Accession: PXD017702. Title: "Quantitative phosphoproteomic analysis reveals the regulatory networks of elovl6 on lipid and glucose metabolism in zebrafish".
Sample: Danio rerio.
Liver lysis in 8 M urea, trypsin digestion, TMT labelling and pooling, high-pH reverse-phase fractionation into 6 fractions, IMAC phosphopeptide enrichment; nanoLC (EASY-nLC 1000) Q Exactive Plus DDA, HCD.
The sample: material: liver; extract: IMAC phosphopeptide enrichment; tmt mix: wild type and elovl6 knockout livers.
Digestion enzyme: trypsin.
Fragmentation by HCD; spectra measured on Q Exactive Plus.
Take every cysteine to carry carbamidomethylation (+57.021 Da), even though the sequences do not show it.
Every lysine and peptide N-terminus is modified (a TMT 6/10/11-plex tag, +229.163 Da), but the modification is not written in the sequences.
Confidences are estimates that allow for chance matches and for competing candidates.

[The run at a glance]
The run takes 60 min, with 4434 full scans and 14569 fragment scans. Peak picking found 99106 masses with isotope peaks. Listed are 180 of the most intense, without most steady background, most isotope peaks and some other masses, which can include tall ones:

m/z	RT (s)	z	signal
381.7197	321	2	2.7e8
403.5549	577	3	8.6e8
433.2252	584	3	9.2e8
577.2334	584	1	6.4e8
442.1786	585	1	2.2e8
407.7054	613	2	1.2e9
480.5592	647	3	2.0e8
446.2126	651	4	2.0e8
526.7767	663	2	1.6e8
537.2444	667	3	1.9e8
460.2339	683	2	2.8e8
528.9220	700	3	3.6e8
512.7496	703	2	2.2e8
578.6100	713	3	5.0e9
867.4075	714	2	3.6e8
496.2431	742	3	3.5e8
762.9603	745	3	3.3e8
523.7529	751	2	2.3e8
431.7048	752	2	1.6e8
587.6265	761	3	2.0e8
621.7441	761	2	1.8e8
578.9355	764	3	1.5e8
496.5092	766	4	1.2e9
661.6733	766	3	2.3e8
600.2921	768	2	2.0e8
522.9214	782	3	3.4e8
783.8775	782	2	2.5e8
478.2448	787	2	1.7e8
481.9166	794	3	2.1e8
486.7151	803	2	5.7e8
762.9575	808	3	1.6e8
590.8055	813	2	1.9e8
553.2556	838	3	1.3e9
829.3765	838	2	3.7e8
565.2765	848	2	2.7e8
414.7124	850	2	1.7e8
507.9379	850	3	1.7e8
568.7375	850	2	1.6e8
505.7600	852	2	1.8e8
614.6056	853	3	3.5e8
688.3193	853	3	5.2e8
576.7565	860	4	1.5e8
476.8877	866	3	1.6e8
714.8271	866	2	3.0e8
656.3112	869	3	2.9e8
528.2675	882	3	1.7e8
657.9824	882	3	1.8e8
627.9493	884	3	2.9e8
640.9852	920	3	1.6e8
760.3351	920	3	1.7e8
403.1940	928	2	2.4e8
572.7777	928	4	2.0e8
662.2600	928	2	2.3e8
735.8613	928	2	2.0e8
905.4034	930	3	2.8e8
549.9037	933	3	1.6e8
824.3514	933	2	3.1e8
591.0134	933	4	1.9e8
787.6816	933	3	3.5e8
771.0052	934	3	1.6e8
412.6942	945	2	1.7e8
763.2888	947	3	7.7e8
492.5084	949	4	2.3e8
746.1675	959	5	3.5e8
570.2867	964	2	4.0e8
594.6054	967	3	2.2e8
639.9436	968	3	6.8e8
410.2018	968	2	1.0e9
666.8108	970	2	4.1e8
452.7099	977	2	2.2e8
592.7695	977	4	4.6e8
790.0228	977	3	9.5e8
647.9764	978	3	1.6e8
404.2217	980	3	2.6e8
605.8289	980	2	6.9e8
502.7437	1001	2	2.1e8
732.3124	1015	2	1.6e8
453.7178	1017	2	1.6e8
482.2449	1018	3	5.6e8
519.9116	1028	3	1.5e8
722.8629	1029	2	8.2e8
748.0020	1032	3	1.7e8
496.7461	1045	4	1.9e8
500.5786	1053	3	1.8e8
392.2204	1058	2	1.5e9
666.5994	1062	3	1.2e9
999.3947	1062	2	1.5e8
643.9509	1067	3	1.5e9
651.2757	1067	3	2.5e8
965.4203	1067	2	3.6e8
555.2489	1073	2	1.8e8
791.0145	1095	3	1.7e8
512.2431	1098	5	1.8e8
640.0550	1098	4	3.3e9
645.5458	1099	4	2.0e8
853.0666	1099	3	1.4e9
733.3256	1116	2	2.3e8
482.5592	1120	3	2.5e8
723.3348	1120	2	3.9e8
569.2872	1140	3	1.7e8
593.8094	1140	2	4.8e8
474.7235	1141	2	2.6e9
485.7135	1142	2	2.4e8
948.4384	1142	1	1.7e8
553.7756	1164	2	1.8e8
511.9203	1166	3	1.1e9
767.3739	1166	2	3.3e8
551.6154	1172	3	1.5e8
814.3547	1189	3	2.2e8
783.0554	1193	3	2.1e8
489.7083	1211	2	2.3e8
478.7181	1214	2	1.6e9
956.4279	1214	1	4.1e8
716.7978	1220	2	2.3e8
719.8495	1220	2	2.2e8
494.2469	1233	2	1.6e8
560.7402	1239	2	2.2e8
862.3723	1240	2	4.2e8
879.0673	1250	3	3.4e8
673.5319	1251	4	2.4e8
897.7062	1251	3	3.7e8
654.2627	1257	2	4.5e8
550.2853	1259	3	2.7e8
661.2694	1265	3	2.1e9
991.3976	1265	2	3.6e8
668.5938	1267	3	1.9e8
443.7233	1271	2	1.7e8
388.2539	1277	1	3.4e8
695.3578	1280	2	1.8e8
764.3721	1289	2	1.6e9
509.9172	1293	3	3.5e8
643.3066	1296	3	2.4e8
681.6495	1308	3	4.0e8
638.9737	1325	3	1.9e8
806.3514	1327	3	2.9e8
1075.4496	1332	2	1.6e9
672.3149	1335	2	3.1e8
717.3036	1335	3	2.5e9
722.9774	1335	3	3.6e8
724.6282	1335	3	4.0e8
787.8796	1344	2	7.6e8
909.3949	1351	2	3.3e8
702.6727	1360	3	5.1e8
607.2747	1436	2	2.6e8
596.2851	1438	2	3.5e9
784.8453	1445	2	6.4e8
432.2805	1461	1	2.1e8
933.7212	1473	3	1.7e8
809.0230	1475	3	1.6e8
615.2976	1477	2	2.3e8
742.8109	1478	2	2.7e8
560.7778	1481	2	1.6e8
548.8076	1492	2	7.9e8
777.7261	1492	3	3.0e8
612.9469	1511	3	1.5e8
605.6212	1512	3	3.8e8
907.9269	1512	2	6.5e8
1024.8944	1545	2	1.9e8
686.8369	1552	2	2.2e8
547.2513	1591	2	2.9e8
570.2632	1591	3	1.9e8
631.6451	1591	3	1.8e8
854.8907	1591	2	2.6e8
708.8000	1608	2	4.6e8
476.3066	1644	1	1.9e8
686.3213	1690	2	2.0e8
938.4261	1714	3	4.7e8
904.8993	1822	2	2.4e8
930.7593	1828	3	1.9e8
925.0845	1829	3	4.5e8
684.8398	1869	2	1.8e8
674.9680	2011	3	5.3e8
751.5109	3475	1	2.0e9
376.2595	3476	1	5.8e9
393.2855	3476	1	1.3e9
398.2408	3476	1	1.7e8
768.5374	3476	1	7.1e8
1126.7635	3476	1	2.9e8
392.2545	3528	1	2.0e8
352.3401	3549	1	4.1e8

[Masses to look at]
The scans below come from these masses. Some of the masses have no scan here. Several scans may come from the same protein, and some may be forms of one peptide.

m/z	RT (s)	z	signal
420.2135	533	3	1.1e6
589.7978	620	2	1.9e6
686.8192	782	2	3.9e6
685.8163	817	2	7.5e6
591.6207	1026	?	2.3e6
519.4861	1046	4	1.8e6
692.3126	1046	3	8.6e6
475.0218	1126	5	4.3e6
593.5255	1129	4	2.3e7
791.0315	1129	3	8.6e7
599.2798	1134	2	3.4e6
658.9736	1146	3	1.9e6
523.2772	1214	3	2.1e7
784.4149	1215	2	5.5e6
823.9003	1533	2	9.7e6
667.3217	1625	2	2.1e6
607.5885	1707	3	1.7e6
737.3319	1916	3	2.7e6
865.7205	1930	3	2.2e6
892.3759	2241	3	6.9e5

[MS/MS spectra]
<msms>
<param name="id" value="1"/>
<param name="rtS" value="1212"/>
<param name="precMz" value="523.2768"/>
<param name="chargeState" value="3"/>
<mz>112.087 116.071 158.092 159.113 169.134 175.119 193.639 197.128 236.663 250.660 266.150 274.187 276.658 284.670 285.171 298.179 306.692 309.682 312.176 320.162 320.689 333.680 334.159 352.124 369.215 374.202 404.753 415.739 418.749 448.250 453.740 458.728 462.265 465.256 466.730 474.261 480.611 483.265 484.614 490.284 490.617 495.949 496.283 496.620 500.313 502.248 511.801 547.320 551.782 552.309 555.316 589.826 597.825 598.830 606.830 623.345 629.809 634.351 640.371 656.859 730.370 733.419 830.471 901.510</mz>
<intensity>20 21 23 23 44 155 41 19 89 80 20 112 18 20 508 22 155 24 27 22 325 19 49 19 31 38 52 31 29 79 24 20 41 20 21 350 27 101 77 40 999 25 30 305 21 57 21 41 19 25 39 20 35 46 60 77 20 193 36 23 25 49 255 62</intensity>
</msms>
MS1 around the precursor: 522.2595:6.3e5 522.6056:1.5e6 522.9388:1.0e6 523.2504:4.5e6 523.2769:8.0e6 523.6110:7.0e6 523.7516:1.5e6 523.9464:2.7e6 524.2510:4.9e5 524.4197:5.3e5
Marked peaks: y(1) (175.119) | y(2) (274.187) | y(4) (448.250) | y(5) (547.320) | y(6) (634.351) | y(7) (733.419) | y(8) (830.471) | y(8)(2+) (415.739) | y(9) (901.510) | b(1)(2+) (193.639) | b(2) (500.313) | b(2)(2+) (250.660) | b(3)(2+) (334.159) | y(1)-NH3 (158.092) | b(3)-H3PO4(2+) (285.171) | b(4)-H3PO4 (640.371) | b(4)-H3PO4(2+) (320.689) | b(5)-H3PO4(2+) (369.215) | b(6)-H3PO4(2+) (418.749) | b(7)-H3PO4(2+) (462.265) | b(7)-H2O(2+) (502.248) | b(8)-H3PO4(2+) (511.801) | b(8)-H2O(2+) (551.782) | b(9)-H3PO4(2+) (555.316) | b(10)-H3PO4(2+) (598.830) | prec-H3PO4(3+) (490.617) | internal-PV-CO (169.134) | internal-PV (197.128) | Imm-R-NH3 (112.087)
Possible sequences:
  RNS(+79.97)APVSVSSVR | 0.99

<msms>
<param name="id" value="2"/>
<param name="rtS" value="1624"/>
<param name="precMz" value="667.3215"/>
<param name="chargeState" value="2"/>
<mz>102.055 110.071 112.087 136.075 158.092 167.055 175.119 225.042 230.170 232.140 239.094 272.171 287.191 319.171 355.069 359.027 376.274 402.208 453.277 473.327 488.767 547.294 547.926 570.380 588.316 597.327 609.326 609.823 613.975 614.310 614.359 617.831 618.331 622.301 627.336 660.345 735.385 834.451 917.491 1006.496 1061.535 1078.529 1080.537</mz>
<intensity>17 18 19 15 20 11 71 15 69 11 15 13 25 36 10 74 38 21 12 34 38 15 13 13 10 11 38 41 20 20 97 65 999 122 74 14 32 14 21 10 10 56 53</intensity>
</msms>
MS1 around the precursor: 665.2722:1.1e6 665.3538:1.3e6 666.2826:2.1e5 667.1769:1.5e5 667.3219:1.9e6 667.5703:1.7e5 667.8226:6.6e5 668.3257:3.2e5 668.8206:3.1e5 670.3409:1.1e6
Marked peaks: y(1) (175.119) | y(2) (232.140) | y(3) (319.171) | b(1) (287.191) | b(4) (622.301) | b(5) (735.385) | b(6) (834.451) | y(1)-NH3 (158.092) | y(4)-H3PO4 (402.208) | y(6)-H3PO4 (614.359) | b(7)-H3PO4 (917.491) | b(9)-H3PO4 (1061.535) | prec-H3PO4(2+) (618.331) | Imm-R-NH3 (112.087) | Imm-Y (136.075) | intact tag (230.170)
Possible sequences:
  GYGDLVT(+79.97)SGR | 0.95

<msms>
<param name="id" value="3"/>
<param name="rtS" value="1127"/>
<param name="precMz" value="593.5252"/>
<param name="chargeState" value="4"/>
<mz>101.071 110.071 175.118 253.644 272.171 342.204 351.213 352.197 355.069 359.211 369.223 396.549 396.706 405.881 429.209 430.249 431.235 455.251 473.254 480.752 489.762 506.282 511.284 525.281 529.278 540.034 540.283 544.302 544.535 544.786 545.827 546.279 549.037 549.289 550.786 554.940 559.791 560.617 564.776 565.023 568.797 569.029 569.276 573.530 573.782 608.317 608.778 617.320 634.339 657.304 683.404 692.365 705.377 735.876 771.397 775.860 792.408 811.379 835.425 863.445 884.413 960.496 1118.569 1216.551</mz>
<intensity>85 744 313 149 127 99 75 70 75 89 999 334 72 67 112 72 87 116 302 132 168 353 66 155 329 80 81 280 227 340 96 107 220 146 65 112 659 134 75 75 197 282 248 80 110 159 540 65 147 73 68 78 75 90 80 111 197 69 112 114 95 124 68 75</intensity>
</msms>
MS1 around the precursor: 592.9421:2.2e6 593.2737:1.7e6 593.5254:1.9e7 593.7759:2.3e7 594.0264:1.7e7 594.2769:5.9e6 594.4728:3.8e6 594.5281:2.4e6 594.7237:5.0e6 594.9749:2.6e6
Marked peaks: y(1) (175.118) | y(2) (272.171) | y(3) (369.223) | y(4) (506.282) | y(4)(2+) (253.644) | y(5) (634.339) | y(6) (705.377) | y(7) (792.408) | y(7)(2+) (396.706) | y(8) (863.445) | y(9) (960.496) | y(9)(2+) (480.752) | y(10)(2+) (529.278) | b(1) (359.211) | b(2) (430.249) | b(4) (683.404) | b(4)(2+) (342.204) | b(6)(2+) (455.251) | y(3)-H2O (351.213) | y(3)-NH3 (352.197) | b(7)-H3PO4(2+) (489.762) | b(8)-H3PO4(2+) (525.281) | b(9)-H3PO4 (1216.551) | b(9)-H3PO4(2+) (608.778) | b(10)-H3PO4(2+) (657.304) | b(15)-H3PO4(2+) (884.413) | prec-H3PO4(4+) (569.029) | Imm-Q (101.071) | Imm-H (110.071) | prec-H3PO4(4+) iso1 (569.276)
Possible sequences:
  EAPRPES(+79.97)AS(+79.97)PPASAQHPPR | 0.99

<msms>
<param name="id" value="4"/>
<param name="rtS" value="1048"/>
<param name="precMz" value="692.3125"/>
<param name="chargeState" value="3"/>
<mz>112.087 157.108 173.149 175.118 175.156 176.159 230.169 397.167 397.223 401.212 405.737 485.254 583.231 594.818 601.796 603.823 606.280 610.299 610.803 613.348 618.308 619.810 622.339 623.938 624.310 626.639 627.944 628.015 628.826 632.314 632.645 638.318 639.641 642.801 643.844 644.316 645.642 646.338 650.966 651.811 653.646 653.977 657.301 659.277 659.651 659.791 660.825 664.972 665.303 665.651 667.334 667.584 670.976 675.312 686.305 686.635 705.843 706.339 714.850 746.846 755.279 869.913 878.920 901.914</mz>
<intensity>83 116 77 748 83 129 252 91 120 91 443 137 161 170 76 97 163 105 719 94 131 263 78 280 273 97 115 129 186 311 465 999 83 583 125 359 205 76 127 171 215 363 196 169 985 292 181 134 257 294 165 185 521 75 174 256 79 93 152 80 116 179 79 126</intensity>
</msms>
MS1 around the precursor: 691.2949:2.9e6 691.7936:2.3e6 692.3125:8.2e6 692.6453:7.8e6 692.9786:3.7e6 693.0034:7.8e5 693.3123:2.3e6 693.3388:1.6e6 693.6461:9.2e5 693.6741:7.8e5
Marked peaks: y(1) (175.118) | y(3) (401.212) | y(6)(2+) (405.737) | y(9)(2+) (610.299) | y(10)(2+) (660.825) | y(12)(2+) (746.846) | b(1) (397.167) | b(3) (583.231) | b(5) (755.279) | y(1)-H2O (157.108) | y(6)-NH3(2+) (397.223) | y(10)-CH4SO(2+) (628.826) | y(12)-CH4SO(2+) (714.850) | b(3)-H3PO4 (485.254) | b(5)-H3PO4 (657.301) | b(14)-H3PO4(2+) (901.914) | prec-H3PO4(3+) (659.651) | prec-CH4SO(3+) (670.976) | prec-H2O(3+) (686.305) | prec-NH3(3+) (686.635) | Imm-R-NH3 (112.087) | intact tag (230.169)
Possible sequences:
  S(+79.97)AN(+0.98)GDTFM(+15.99)DRPRPER | 0.90

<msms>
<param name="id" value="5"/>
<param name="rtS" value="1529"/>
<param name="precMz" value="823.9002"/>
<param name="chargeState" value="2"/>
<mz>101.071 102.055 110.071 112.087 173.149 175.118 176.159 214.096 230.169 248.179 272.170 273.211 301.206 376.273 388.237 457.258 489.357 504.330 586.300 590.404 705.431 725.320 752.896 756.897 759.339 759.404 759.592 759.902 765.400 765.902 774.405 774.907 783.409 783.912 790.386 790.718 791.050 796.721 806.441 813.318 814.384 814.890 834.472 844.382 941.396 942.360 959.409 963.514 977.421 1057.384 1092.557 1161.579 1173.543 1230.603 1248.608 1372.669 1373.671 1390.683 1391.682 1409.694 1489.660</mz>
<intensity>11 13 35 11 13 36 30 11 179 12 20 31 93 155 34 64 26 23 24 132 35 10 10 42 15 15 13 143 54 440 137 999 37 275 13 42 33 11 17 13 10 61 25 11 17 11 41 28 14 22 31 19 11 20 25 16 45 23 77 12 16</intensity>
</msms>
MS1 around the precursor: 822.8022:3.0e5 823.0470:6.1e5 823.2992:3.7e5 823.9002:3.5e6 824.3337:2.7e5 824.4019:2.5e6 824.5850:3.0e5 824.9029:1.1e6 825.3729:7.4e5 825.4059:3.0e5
Marked peaks: y(1) (376.273) | y(2) (489.357) | y(3) (590.404) | y(4) (705.431) | y(5) (834.472) | y(6) (963.514) | y(7) (1092.557) | b(1) (301.206) | b(2) (388.237) | b(5) (813.318) | b(6) (942.360) | b(7) (1057.384) | y(8)-H3PO4 (1161.579) | y(9)-H3PO4 (1248.608) | b(3)-H3PO4 (457.258) | b(4)-H3PO4 (586.300) | b(6)-H3PO4 (844.382) | b(7)-H3PO4 (959.409) | b(9)-H3PO4 (1173.543) | a(1) (273.211) | prec-H3PO4(2+) (774.907) | prec-H2O(2+) (814.890) | Imm-E (102.055) | intact tag (230.169)
Possible sequences:
  ASS(+79.97)EEEDTLK | 0.98

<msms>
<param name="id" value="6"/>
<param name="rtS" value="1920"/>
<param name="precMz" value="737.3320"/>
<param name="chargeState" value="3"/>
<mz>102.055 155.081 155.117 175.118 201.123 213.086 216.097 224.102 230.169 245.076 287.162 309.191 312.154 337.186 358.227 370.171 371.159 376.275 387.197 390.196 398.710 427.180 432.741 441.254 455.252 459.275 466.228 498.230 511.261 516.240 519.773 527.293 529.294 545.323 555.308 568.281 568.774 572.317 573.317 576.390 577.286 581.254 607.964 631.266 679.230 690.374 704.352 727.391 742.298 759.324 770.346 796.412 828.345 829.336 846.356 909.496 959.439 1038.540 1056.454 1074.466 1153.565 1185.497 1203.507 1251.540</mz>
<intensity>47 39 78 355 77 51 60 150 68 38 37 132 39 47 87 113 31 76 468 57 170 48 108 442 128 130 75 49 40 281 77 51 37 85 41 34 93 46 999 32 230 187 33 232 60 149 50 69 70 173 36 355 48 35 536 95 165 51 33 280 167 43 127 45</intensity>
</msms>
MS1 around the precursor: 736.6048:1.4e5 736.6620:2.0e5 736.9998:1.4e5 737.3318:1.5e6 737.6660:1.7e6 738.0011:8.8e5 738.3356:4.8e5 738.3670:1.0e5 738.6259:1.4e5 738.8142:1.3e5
Marked peaks: y(1) (175.118) | y(3) (387.197) | y(4) (516.240) | y(5) (631.266) | y(6) (759.324) | y(7) (846.356) | y(8) (959.439) | y(9) (1074.466) | y(10) (1203.507) | y(12)(2+) (742.298) | b(1) (358.227) | b(2) (459.275) | b(3) (573.317) | b(5) (727.391) | b(9) (1251.540) | y(3)-NH3 (370.171) | y(4)-H2O (498.230) | y(6)-H2O(2+) (371.159) | y(7)-H2O (828.345) | y(7)-NH3 (829.336) | y(9)-H2O (1056.454) | y(10)-H2O (1185.497) | y(14)-H3PO4(2+) (770.346) | b(3)-H2O (555.308) | b(6)-H3PO4 (796.412) | b(7)-H3PO4 (909.496) | b(8)-H3PO4 (1038.540) | b(9)-H3PO4 (1153.565) | a(3) (545.323) | internal-PG (155.081) | internal-LS (201.123) | internal-PD (213.086) | internal-TN (216.097) | internal-ED (245.076) | internal-PGS(+79.97)LED (679.230) | Imm-E (102.055) | intact tag (230.169)
Possible sequences:
  QTNPGS(+79.97)LEDLSQDEPDR | 0.99

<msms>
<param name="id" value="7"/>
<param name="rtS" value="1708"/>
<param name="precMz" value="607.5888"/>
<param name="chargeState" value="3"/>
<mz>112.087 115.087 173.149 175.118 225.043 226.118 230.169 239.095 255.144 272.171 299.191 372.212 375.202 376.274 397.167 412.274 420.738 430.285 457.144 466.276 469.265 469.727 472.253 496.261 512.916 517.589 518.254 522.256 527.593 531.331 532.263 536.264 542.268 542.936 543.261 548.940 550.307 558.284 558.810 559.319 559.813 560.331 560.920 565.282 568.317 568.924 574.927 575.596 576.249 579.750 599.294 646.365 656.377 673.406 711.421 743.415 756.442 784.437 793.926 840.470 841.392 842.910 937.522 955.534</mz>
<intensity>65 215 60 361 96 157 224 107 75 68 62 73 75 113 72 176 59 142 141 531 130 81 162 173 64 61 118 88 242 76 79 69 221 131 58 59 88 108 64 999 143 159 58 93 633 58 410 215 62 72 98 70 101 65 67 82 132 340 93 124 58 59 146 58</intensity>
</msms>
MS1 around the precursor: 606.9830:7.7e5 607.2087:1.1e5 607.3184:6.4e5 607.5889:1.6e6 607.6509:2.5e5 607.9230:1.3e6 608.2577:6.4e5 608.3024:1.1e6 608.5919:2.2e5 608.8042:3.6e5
Marked peaks: nothing assigned
Possible sequences: unidentified

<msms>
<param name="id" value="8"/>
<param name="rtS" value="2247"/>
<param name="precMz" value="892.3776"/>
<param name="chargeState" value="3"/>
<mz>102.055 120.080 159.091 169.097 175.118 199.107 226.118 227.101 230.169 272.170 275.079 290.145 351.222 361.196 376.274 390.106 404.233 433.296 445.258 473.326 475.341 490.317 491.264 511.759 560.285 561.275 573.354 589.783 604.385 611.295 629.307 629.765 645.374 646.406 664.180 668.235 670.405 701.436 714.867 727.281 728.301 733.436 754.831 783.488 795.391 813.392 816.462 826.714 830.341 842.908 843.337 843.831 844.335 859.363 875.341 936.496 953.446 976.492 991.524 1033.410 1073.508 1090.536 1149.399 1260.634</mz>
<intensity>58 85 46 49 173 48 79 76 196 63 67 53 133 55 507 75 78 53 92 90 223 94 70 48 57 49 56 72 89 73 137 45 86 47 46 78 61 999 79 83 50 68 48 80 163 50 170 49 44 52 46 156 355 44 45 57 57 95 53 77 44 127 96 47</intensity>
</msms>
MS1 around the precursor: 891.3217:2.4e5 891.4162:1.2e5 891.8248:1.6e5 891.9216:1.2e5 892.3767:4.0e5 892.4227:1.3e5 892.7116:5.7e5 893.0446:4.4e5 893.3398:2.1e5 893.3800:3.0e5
Marked peaks: y(1) (376.274) | y(2) (475.341) | y(3) (604.385) | y(4) (701.436) | y(4)(2+) (351.222) | y(5) (816.462) | y(6) (976.492) | y(7) (1090.536) | y(9) (1260.634) | y(11)(2+) (714.867) | b(2) (404.233) | b(3) (491.264) | y(7)-NH3 (1073.508) | b(4)-H3PO4 (560.285) | b(5)-H3PO4 (727.281) | b(9)-H3PO4 (1149.399) | internal-PA (169.097) | internal-PE-CO (199.107) | internal-PAG (226.118) | internal-PE (227.101) | internal-NC (275.079) | internal-NCD (390.106) | Imm-E (102.055) | intact tag (230.169)
Possible sequences:
  SSSS(+79.97)S(+79.97)PSAS(+79.97)PAGLNCDPEVK | 0.65
  SSSS(+79.97)S(+79.97)PS(+79.97)ASPAGLNCDPEVK | 0.20
  SSSSS(+79.97)PS(+79.97)AS(+79.97)PAGLNCDPEVK | 0.05
The site of the modification is ambiguous.

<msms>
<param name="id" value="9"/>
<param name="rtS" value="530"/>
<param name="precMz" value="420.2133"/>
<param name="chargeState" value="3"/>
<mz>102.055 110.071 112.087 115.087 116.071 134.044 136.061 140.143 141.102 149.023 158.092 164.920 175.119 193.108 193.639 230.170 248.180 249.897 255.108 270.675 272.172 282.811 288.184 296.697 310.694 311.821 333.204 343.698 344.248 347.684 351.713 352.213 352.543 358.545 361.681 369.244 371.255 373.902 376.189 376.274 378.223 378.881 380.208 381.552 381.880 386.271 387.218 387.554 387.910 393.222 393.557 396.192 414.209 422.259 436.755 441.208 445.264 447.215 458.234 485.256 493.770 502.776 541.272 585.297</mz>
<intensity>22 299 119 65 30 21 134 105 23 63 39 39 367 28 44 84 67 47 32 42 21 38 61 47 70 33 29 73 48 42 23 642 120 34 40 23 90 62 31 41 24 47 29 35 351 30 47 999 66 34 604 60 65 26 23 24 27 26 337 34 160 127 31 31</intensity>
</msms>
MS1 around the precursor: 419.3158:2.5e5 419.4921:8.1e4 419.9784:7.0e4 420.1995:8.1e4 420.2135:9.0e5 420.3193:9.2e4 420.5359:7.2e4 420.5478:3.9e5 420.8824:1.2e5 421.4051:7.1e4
Marked peaks: y(1) (175.119) | y(4) (458.234) | b(1) (386.271) | b(1)(2+) (193.639) | b(3)(2+) (310.694) | y(1)-NH3 (158.092) | y(4)-NH3 (441.208) | y(5)-H3PO4 (541.272) | b(4)-H3PO4(2+) (352.213) | b(7)-H3PO4(2+) (493.770) | prec-H3PO4(3+) (387.554) | prec-H2O(3+) (414.209) | Imm-H (110.071) | Imm-R-NH3 (112.087) | intact tag (230.170)
Possible sequences:
  RPHT(+79.97)PADR | 0.60

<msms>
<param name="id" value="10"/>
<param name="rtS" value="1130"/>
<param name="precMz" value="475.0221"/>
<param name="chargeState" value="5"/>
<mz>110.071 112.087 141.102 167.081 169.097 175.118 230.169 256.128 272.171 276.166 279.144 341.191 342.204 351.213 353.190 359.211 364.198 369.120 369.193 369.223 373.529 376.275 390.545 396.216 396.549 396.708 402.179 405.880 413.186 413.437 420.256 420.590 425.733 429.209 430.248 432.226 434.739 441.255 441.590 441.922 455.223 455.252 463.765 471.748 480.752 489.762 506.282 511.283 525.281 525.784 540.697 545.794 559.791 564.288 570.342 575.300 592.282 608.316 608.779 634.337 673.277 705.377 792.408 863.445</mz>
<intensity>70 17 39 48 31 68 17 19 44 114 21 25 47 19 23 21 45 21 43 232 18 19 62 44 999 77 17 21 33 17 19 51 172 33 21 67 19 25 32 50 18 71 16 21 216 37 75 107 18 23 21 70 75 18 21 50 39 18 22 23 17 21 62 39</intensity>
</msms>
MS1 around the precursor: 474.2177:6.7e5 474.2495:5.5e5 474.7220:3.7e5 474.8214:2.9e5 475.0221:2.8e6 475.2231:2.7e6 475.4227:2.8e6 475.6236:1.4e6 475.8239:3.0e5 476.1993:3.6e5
The same neutral mass as scan 3, at another charge and at about the same time. Shared peaks include scan 3's y(3), y(4), y(5), y(6), y(7), y(7)(2+), y(8) and y(9)(2+).
Marked peaks: y(1) (175.118) | y(2) (272.171) | y(3) (369.223) | y(4) (506.282) | y(5) (634.337) | y(6) (705.377) | y(6)(2+) (353.190) | y(7) (792.408) | y(7)(2+) (396.708) | y(8) (863.445) | y(8)(2+) (432.226) | y(9)(2+) (480.752) | b(1) (359.211) | b(2) (430.248) | b(4)(2+) (342.204) | b(6)(2+) (455.252) | y(3)-H2O (351.213) | y(9)-H2O(2+) (471.748) | b(7)-H3PO4(2+) (489.762) | b(8)-H3PO4(2+) (525.281) | b(9)-H3PO4(2+) (608.779) | internal-PAS (256.128) | internal-PASAQ (455.223) | internal-PASAQH (592.282) | Imm-H (110.071) | Imm-R-NH3 (112.087) | intact tag (230.169) | b(8)-H3PO4(2+) iso1 (525.784)
Possible sequences:
  EAPRPES(+79.97)AS(+79.97)PPASAQHPPR | 0.99

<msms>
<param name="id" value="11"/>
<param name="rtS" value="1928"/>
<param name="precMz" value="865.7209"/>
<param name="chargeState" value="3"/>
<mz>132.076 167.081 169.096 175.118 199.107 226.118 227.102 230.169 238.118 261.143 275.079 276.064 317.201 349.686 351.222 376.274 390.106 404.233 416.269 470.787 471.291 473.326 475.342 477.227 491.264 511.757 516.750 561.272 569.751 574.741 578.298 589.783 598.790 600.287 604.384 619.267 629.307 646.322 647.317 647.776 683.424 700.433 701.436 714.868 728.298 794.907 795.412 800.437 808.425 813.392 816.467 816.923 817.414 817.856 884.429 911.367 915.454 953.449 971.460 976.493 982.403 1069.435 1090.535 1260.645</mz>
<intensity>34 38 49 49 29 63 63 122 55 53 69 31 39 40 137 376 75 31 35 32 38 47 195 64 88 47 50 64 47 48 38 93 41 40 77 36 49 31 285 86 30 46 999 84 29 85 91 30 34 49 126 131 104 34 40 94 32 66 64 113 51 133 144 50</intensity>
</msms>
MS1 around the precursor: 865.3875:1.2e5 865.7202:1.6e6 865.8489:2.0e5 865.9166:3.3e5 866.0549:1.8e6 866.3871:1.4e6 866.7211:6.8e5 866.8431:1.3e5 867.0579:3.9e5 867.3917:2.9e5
Marked peaks: y(1) (376.274) | y(2) (475.342) | y(3) (604.384) | y(4) (701.436) | y(4)(2+) (351.222) | y(5) (816.467) | y(6) (976.493) | y(7) (1090.535) | y(9) (1260.645) | y(11)(2+) (714.868) | b(1) (317.201) | b(2) (404.233) | b(3) (491.264) | b(4) (578.298) | y(4)-H2O (683.424) | b(5)-H3PO4 (647.317) | b(7)-H3PO4 (911.367) | b(8)-H3PO4 (982.403) | b(9)-H3PO4 (1069.435) | internal-PA (169.096) | internal-PE-CO (199.107) | internal-PAG (226.118) | internal-PE (227.102) | internal-NC (275.079) | internal-CD (276.064) | internal-NCD (390.106) | intact tag (230.169)
Possible sequences:
  SSSSS(+79.97)PS(+79.97)ASPAGLNCDPEVK | 0.60
  SSSSS(+79.97)PSAS(+79.97)PAGLNCDPEVK | 0.40
The site of the modification is ambiguous.

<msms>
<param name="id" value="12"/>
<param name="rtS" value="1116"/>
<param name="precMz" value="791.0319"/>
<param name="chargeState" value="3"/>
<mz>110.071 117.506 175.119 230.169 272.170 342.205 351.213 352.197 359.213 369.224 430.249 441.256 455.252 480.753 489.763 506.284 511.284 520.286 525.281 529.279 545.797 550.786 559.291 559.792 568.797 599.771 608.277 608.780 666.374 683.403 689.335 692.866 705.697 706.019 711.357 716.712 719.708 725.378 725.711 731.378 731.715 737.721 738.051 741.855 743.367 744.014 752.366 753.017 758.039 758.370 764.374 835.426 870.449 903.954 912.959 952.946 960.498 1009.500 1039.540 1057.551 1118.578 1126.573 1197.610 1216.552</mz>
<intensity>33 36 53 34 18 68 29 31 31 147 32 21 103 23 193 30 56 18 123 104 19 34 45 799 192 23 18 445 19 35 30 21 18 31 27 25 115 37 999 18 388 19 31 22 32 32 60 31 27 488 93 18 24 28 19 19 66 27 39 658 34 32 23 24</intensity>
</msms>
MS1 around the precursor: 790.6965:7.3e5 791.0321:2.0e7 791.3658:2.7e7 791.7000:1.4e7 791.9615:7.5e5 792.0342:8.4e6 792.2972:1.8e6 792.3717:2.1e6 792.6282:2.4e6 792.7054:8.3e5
The same neutral mass as scan 10, in a different charge state and at about the same time. Shared peaks include scan 10's b(2), b(4)(2+), b(6)(2+), y(1), y(2), y(3), y(4) and y(9)(2+).
Marked peaks: y(1) (175.119) | y(2) (272.170) | y(3) (369.224) | y(4) (506.284) | y(9) (960.498) | y(9)(2+) (480.753) | y(10) (1057.551) | y(10)(2+) (529.279) | b(1) (359.213) | b(2) (430.249) | b(4) (683.403) | b(4)(2+) (342.205) | b(6)(2+) (455.252) | y(3)-H2O (351.213) | y(3)-NH3 (352.197) | y(10)-H2O (1039.540) | y(11)-H3PO4 (1126.573) | y(12)-H3PO4 (1197.610) | b(4)-NH3 (666.374) | b(7)-H3PO4(2+) (489.763) | b(8)-H3PO4(2+) (525.281) | b(9)-H3PO4 (1216.552) | b(9)-H3PO4(2+) (608.780) | b(16)-H3PO4(2+) (952.946) | prec-H3PO4(3+) (758.370) | Imm-H (110.071) | intact tag (230.169)
Possible sequences:
  EAPRPES(+79.97)AS(+79.97)PPASAQHPPR | 0.99

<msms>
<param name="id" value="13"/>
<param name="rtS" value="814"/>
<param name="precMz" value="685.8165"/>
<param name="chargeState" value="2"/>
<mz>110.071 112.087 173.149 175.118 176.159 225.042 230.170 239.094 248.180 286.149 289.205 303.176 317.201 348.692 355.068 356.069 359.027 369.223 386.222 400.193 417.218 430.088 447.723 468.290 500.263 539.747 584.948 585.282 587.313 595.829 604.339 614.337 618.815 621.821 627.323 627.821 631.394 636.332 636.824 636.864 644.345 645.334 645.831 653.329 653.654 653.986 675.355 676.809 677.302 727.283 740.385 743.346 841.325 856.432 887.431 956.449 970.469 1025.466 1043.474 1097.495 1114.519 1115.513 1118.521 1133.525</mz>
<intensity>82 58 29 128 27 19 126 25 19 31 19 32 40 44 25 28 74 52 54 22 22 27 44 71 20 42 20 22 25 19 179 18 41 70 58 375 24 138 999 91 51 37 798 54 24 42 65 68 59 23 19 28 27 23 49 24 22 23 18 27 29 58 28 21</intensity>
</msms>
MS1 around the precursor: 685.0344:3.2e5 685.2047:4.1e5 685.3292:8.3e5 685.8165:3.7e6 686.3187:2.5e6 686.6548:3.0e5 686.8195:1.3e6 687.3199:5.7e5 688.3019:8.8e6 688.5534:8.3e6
Marked peaks: y(1) (175.118) | y(2) (303.176) | y(3) (417.218) | y(5) (644.345) | y(7) (887.431) | b(1) (317.201) | b(4) (727.283) | b(5) (841.325) | y(2)-NH3 (286.149) | y(3)-NH3 (400.193) | y(5)-NH3 (627.323) | y(8)-H3PO4 (956.449) | b(2)-H3PO4 (386.222) | b(3)-H3PO4 (500.263) | b(5)-H3PO4 (743.346) | b(6)-H3PO4 (856.432) | b(7)-H3PO4 (970.469) | a(1) (289.205) | prec-H3PO4(2+) (636.824) | prec-H2O(2+) (676.809) | prec-NH3(2+) (677.302) | Imm-R-NH3 (112.087) | intact tag (230.170)
Possible sequences:
  SS(+79.97)NENLNQR | 0.98

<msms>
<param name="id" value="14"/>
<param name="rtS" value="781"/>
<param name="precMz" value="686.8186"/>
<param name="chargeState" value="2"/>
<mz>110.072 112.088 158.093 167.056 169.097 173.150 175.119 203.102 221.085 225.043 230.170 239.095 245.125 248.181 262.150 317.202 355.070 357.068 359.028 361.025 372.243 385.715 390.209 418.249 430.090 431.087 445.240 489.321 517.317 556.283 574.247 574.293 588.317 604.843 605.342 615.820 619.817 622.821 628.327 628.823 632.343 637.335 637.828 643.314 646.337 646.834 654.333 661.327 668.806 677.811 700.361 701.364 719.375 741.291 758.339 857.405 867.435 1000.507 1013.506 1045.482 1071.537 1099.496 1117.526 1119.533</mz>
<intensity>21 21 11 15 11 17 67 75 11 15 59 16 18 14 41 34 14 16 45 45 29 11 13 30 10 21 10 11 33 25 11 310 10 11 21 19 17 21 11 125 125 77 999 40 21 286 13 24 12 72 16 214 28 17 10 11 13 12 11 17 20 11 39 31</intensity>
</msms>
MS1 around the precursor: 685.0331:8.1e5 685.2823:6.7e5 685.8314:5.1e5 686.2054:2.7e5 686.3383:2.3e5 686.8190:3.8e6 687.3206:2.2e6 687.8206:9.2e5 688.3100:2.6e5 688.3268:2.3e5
Marked peaks: y(1) (175.119) | y(2) (262.150) | y(3) (390.209) | y(5) (574.293) | y(6) (741.291) | b(1) (317.202) | b(2) (418.249) | b(3) (517.317) | b(4) (632.343) | y(1)-NH3 (158.093) | y(2)-NH3 (245.125) | y(5)-H2O (556.283) | y(6)-H3PO4 (643.314) | y(7)-H3PO4 (758.339) | y(8)-H3PO4 (857.405) | b(5)-H3PO4 (701.364) | b(8)-H3PO4 (1013.506) | a(3) (489.321) | prec-H3PO4(2+) (637.828) | prec-H2O(2+) (677.811) | Imm-R-NH3 (112.088) | intact tag (230.170)
Possible sequences:
  STVDS(+79.97)PSQSR | 0.90
  STVDSPS(+79.97)QSR | 0.05
The site of the modification is ambiguous.

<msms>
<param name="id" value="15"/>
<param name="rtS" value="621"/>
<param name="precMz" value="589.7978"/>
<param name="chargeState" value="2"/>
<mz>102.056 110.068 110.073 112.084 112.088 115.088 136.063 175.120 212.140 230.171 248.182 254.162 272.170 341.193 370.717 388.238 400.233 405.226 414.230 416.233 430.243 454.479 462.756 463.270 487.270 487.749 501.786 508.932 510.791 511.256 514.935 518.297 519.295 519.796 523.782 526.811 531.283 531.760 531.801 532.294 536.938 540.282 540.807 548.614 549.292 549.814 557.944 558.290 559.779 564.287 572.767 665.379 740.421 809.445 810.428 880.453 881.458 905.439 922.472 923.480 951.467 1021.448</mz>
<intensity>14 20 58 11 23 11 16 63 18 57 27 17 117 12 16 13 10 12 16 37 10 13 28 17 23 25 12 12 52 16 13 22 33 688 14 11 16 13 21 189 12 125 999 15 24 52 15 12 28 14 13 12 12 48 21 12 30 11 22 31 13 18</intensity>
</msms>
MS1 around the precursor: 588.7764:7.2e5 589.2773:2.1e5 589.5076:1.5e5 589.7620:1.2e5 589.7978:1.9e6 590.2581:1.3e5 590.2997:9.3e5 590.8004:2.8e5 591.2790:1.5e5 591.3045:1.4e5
Marked peaks: y(1) (175.120) | y(2) (272.170) | b(2) (416.233) | b(3) (487.270) | b(5) (740.421) | b(5)(2+) (370.717) | y(2)-H2O (254.162) | y(3)-H3PO4 (341.193) | y(6)-H3PO4 (665.379) | b(6)-H3PO4 (809.445) | b(6)-H3PO4(2+) (405.226) | a(2) (388.238) | prec-H3PO4(2+) (540.807) | Imm-E (102.056) | intact tag (230.171)
Possible sequences:
  GEAPRS(+79.97)PR | 0.55
  QEPRS(+79.97)PR | 0.15
More than one peptide fits the precursor and some of the fragments.

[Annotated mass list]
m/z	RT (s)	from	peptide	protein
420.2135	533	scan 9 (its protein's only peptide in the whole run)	RPHT(+79.97)PADR (uncertain)	plekha7b, if the peptide is right (rests on one peptide)
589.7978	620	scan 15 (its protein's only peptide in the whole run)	GEAPRS(+79.97)PR (uncertain)	abcc4, if the peptide is right (rests on one peptide)
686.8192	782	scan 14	STVDS(+79.97)PSQSR (site uncertain)	atf7ip
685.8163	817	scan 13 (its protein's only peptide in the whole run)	SS(+79.97)NENLNQR	arhgap12b (rests on one peptide)
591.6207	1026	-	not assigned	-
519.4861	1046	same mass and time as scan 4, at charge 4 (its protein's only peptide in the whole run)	S(+79.97)AN(+0.98)GDTFM(+15.99)DRPRPER	arhgap31 (rests on one peptide)
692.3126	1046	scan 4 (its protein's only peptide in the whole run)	S(+79.97)AN(+0.98)GDTFM(+15.99)DRPRPER	arhgap31 (rests on one peptide)
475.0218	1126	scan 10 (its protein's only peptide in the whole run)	EAPRPES(+79.97)AS(+79.97)PPASAQHPPR	srsf5b (rests on one peptide)
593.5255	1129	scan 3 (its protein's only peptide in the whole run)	EAPRPES(+79.97)AS(+79.97)PPASAQHPPR	srsf5b (rests on one peptide)
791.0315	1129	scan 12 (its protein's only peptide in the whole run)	EAPRPES(+79.97)AS(+79.97)PPASAQHPPR	srsf5b (rests on one peptide)
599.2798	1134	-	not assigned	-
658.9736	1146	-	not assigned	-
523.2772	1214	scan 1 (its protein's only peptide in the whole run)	RNS(+79.97)APVSVSSVR	arhgap31 (rests on one peptide)
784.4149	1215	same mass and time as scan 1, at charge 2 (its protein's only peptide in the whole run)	RNS(+79.97)APVSVSSVR	arhgap31 (rests on one peptide)
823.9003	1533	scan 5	ASS(+79.97)EEEDTLK	ppip5k1b
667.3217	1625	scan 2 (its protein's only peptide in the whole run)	GYGDLVT(+79.97)SGR	atp8b5b (rests on one peptide)
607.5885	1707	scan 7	not assigned	-
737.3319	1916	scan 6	QTNPGS(+79.97)LEDLSQDEPDR	ppip5k1b
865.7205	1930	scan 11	SSSSS(+79.97)PS(+79.97)ASPAGLNCDPEVK (site uncertain)	atf7ip
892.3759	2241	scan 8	SSSS(+79.97)S(+79.97)PSAS(+79.97)PAGLNCDPEVK (site uncertain)	atf7ip

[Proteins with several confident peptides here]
- Scans 1 and 4: 2 peptides of Rho GTPase-activating protein 31 (arhgap31, E9QGF9). These scans cover residues 1144-1155 and 1268-1282 of its 1391 residues.
- Scans 5 and 6: 2 peptides of Inositol hexakisphosphate and diphosphoinositol-pentakisphosphate kinase 1 isoform X1 (ppip5k1b, A0AC58IY18). These scans cover residues 510-519 and 945-961 of its 1187 residues.
- Scans 8, 11 and 14: 2 peptides of Activating transcription factor 7-interacting protein 1 (atf7ip, A0JME2). These scans cover residues 123-142 and 658-667 of its 815 residues.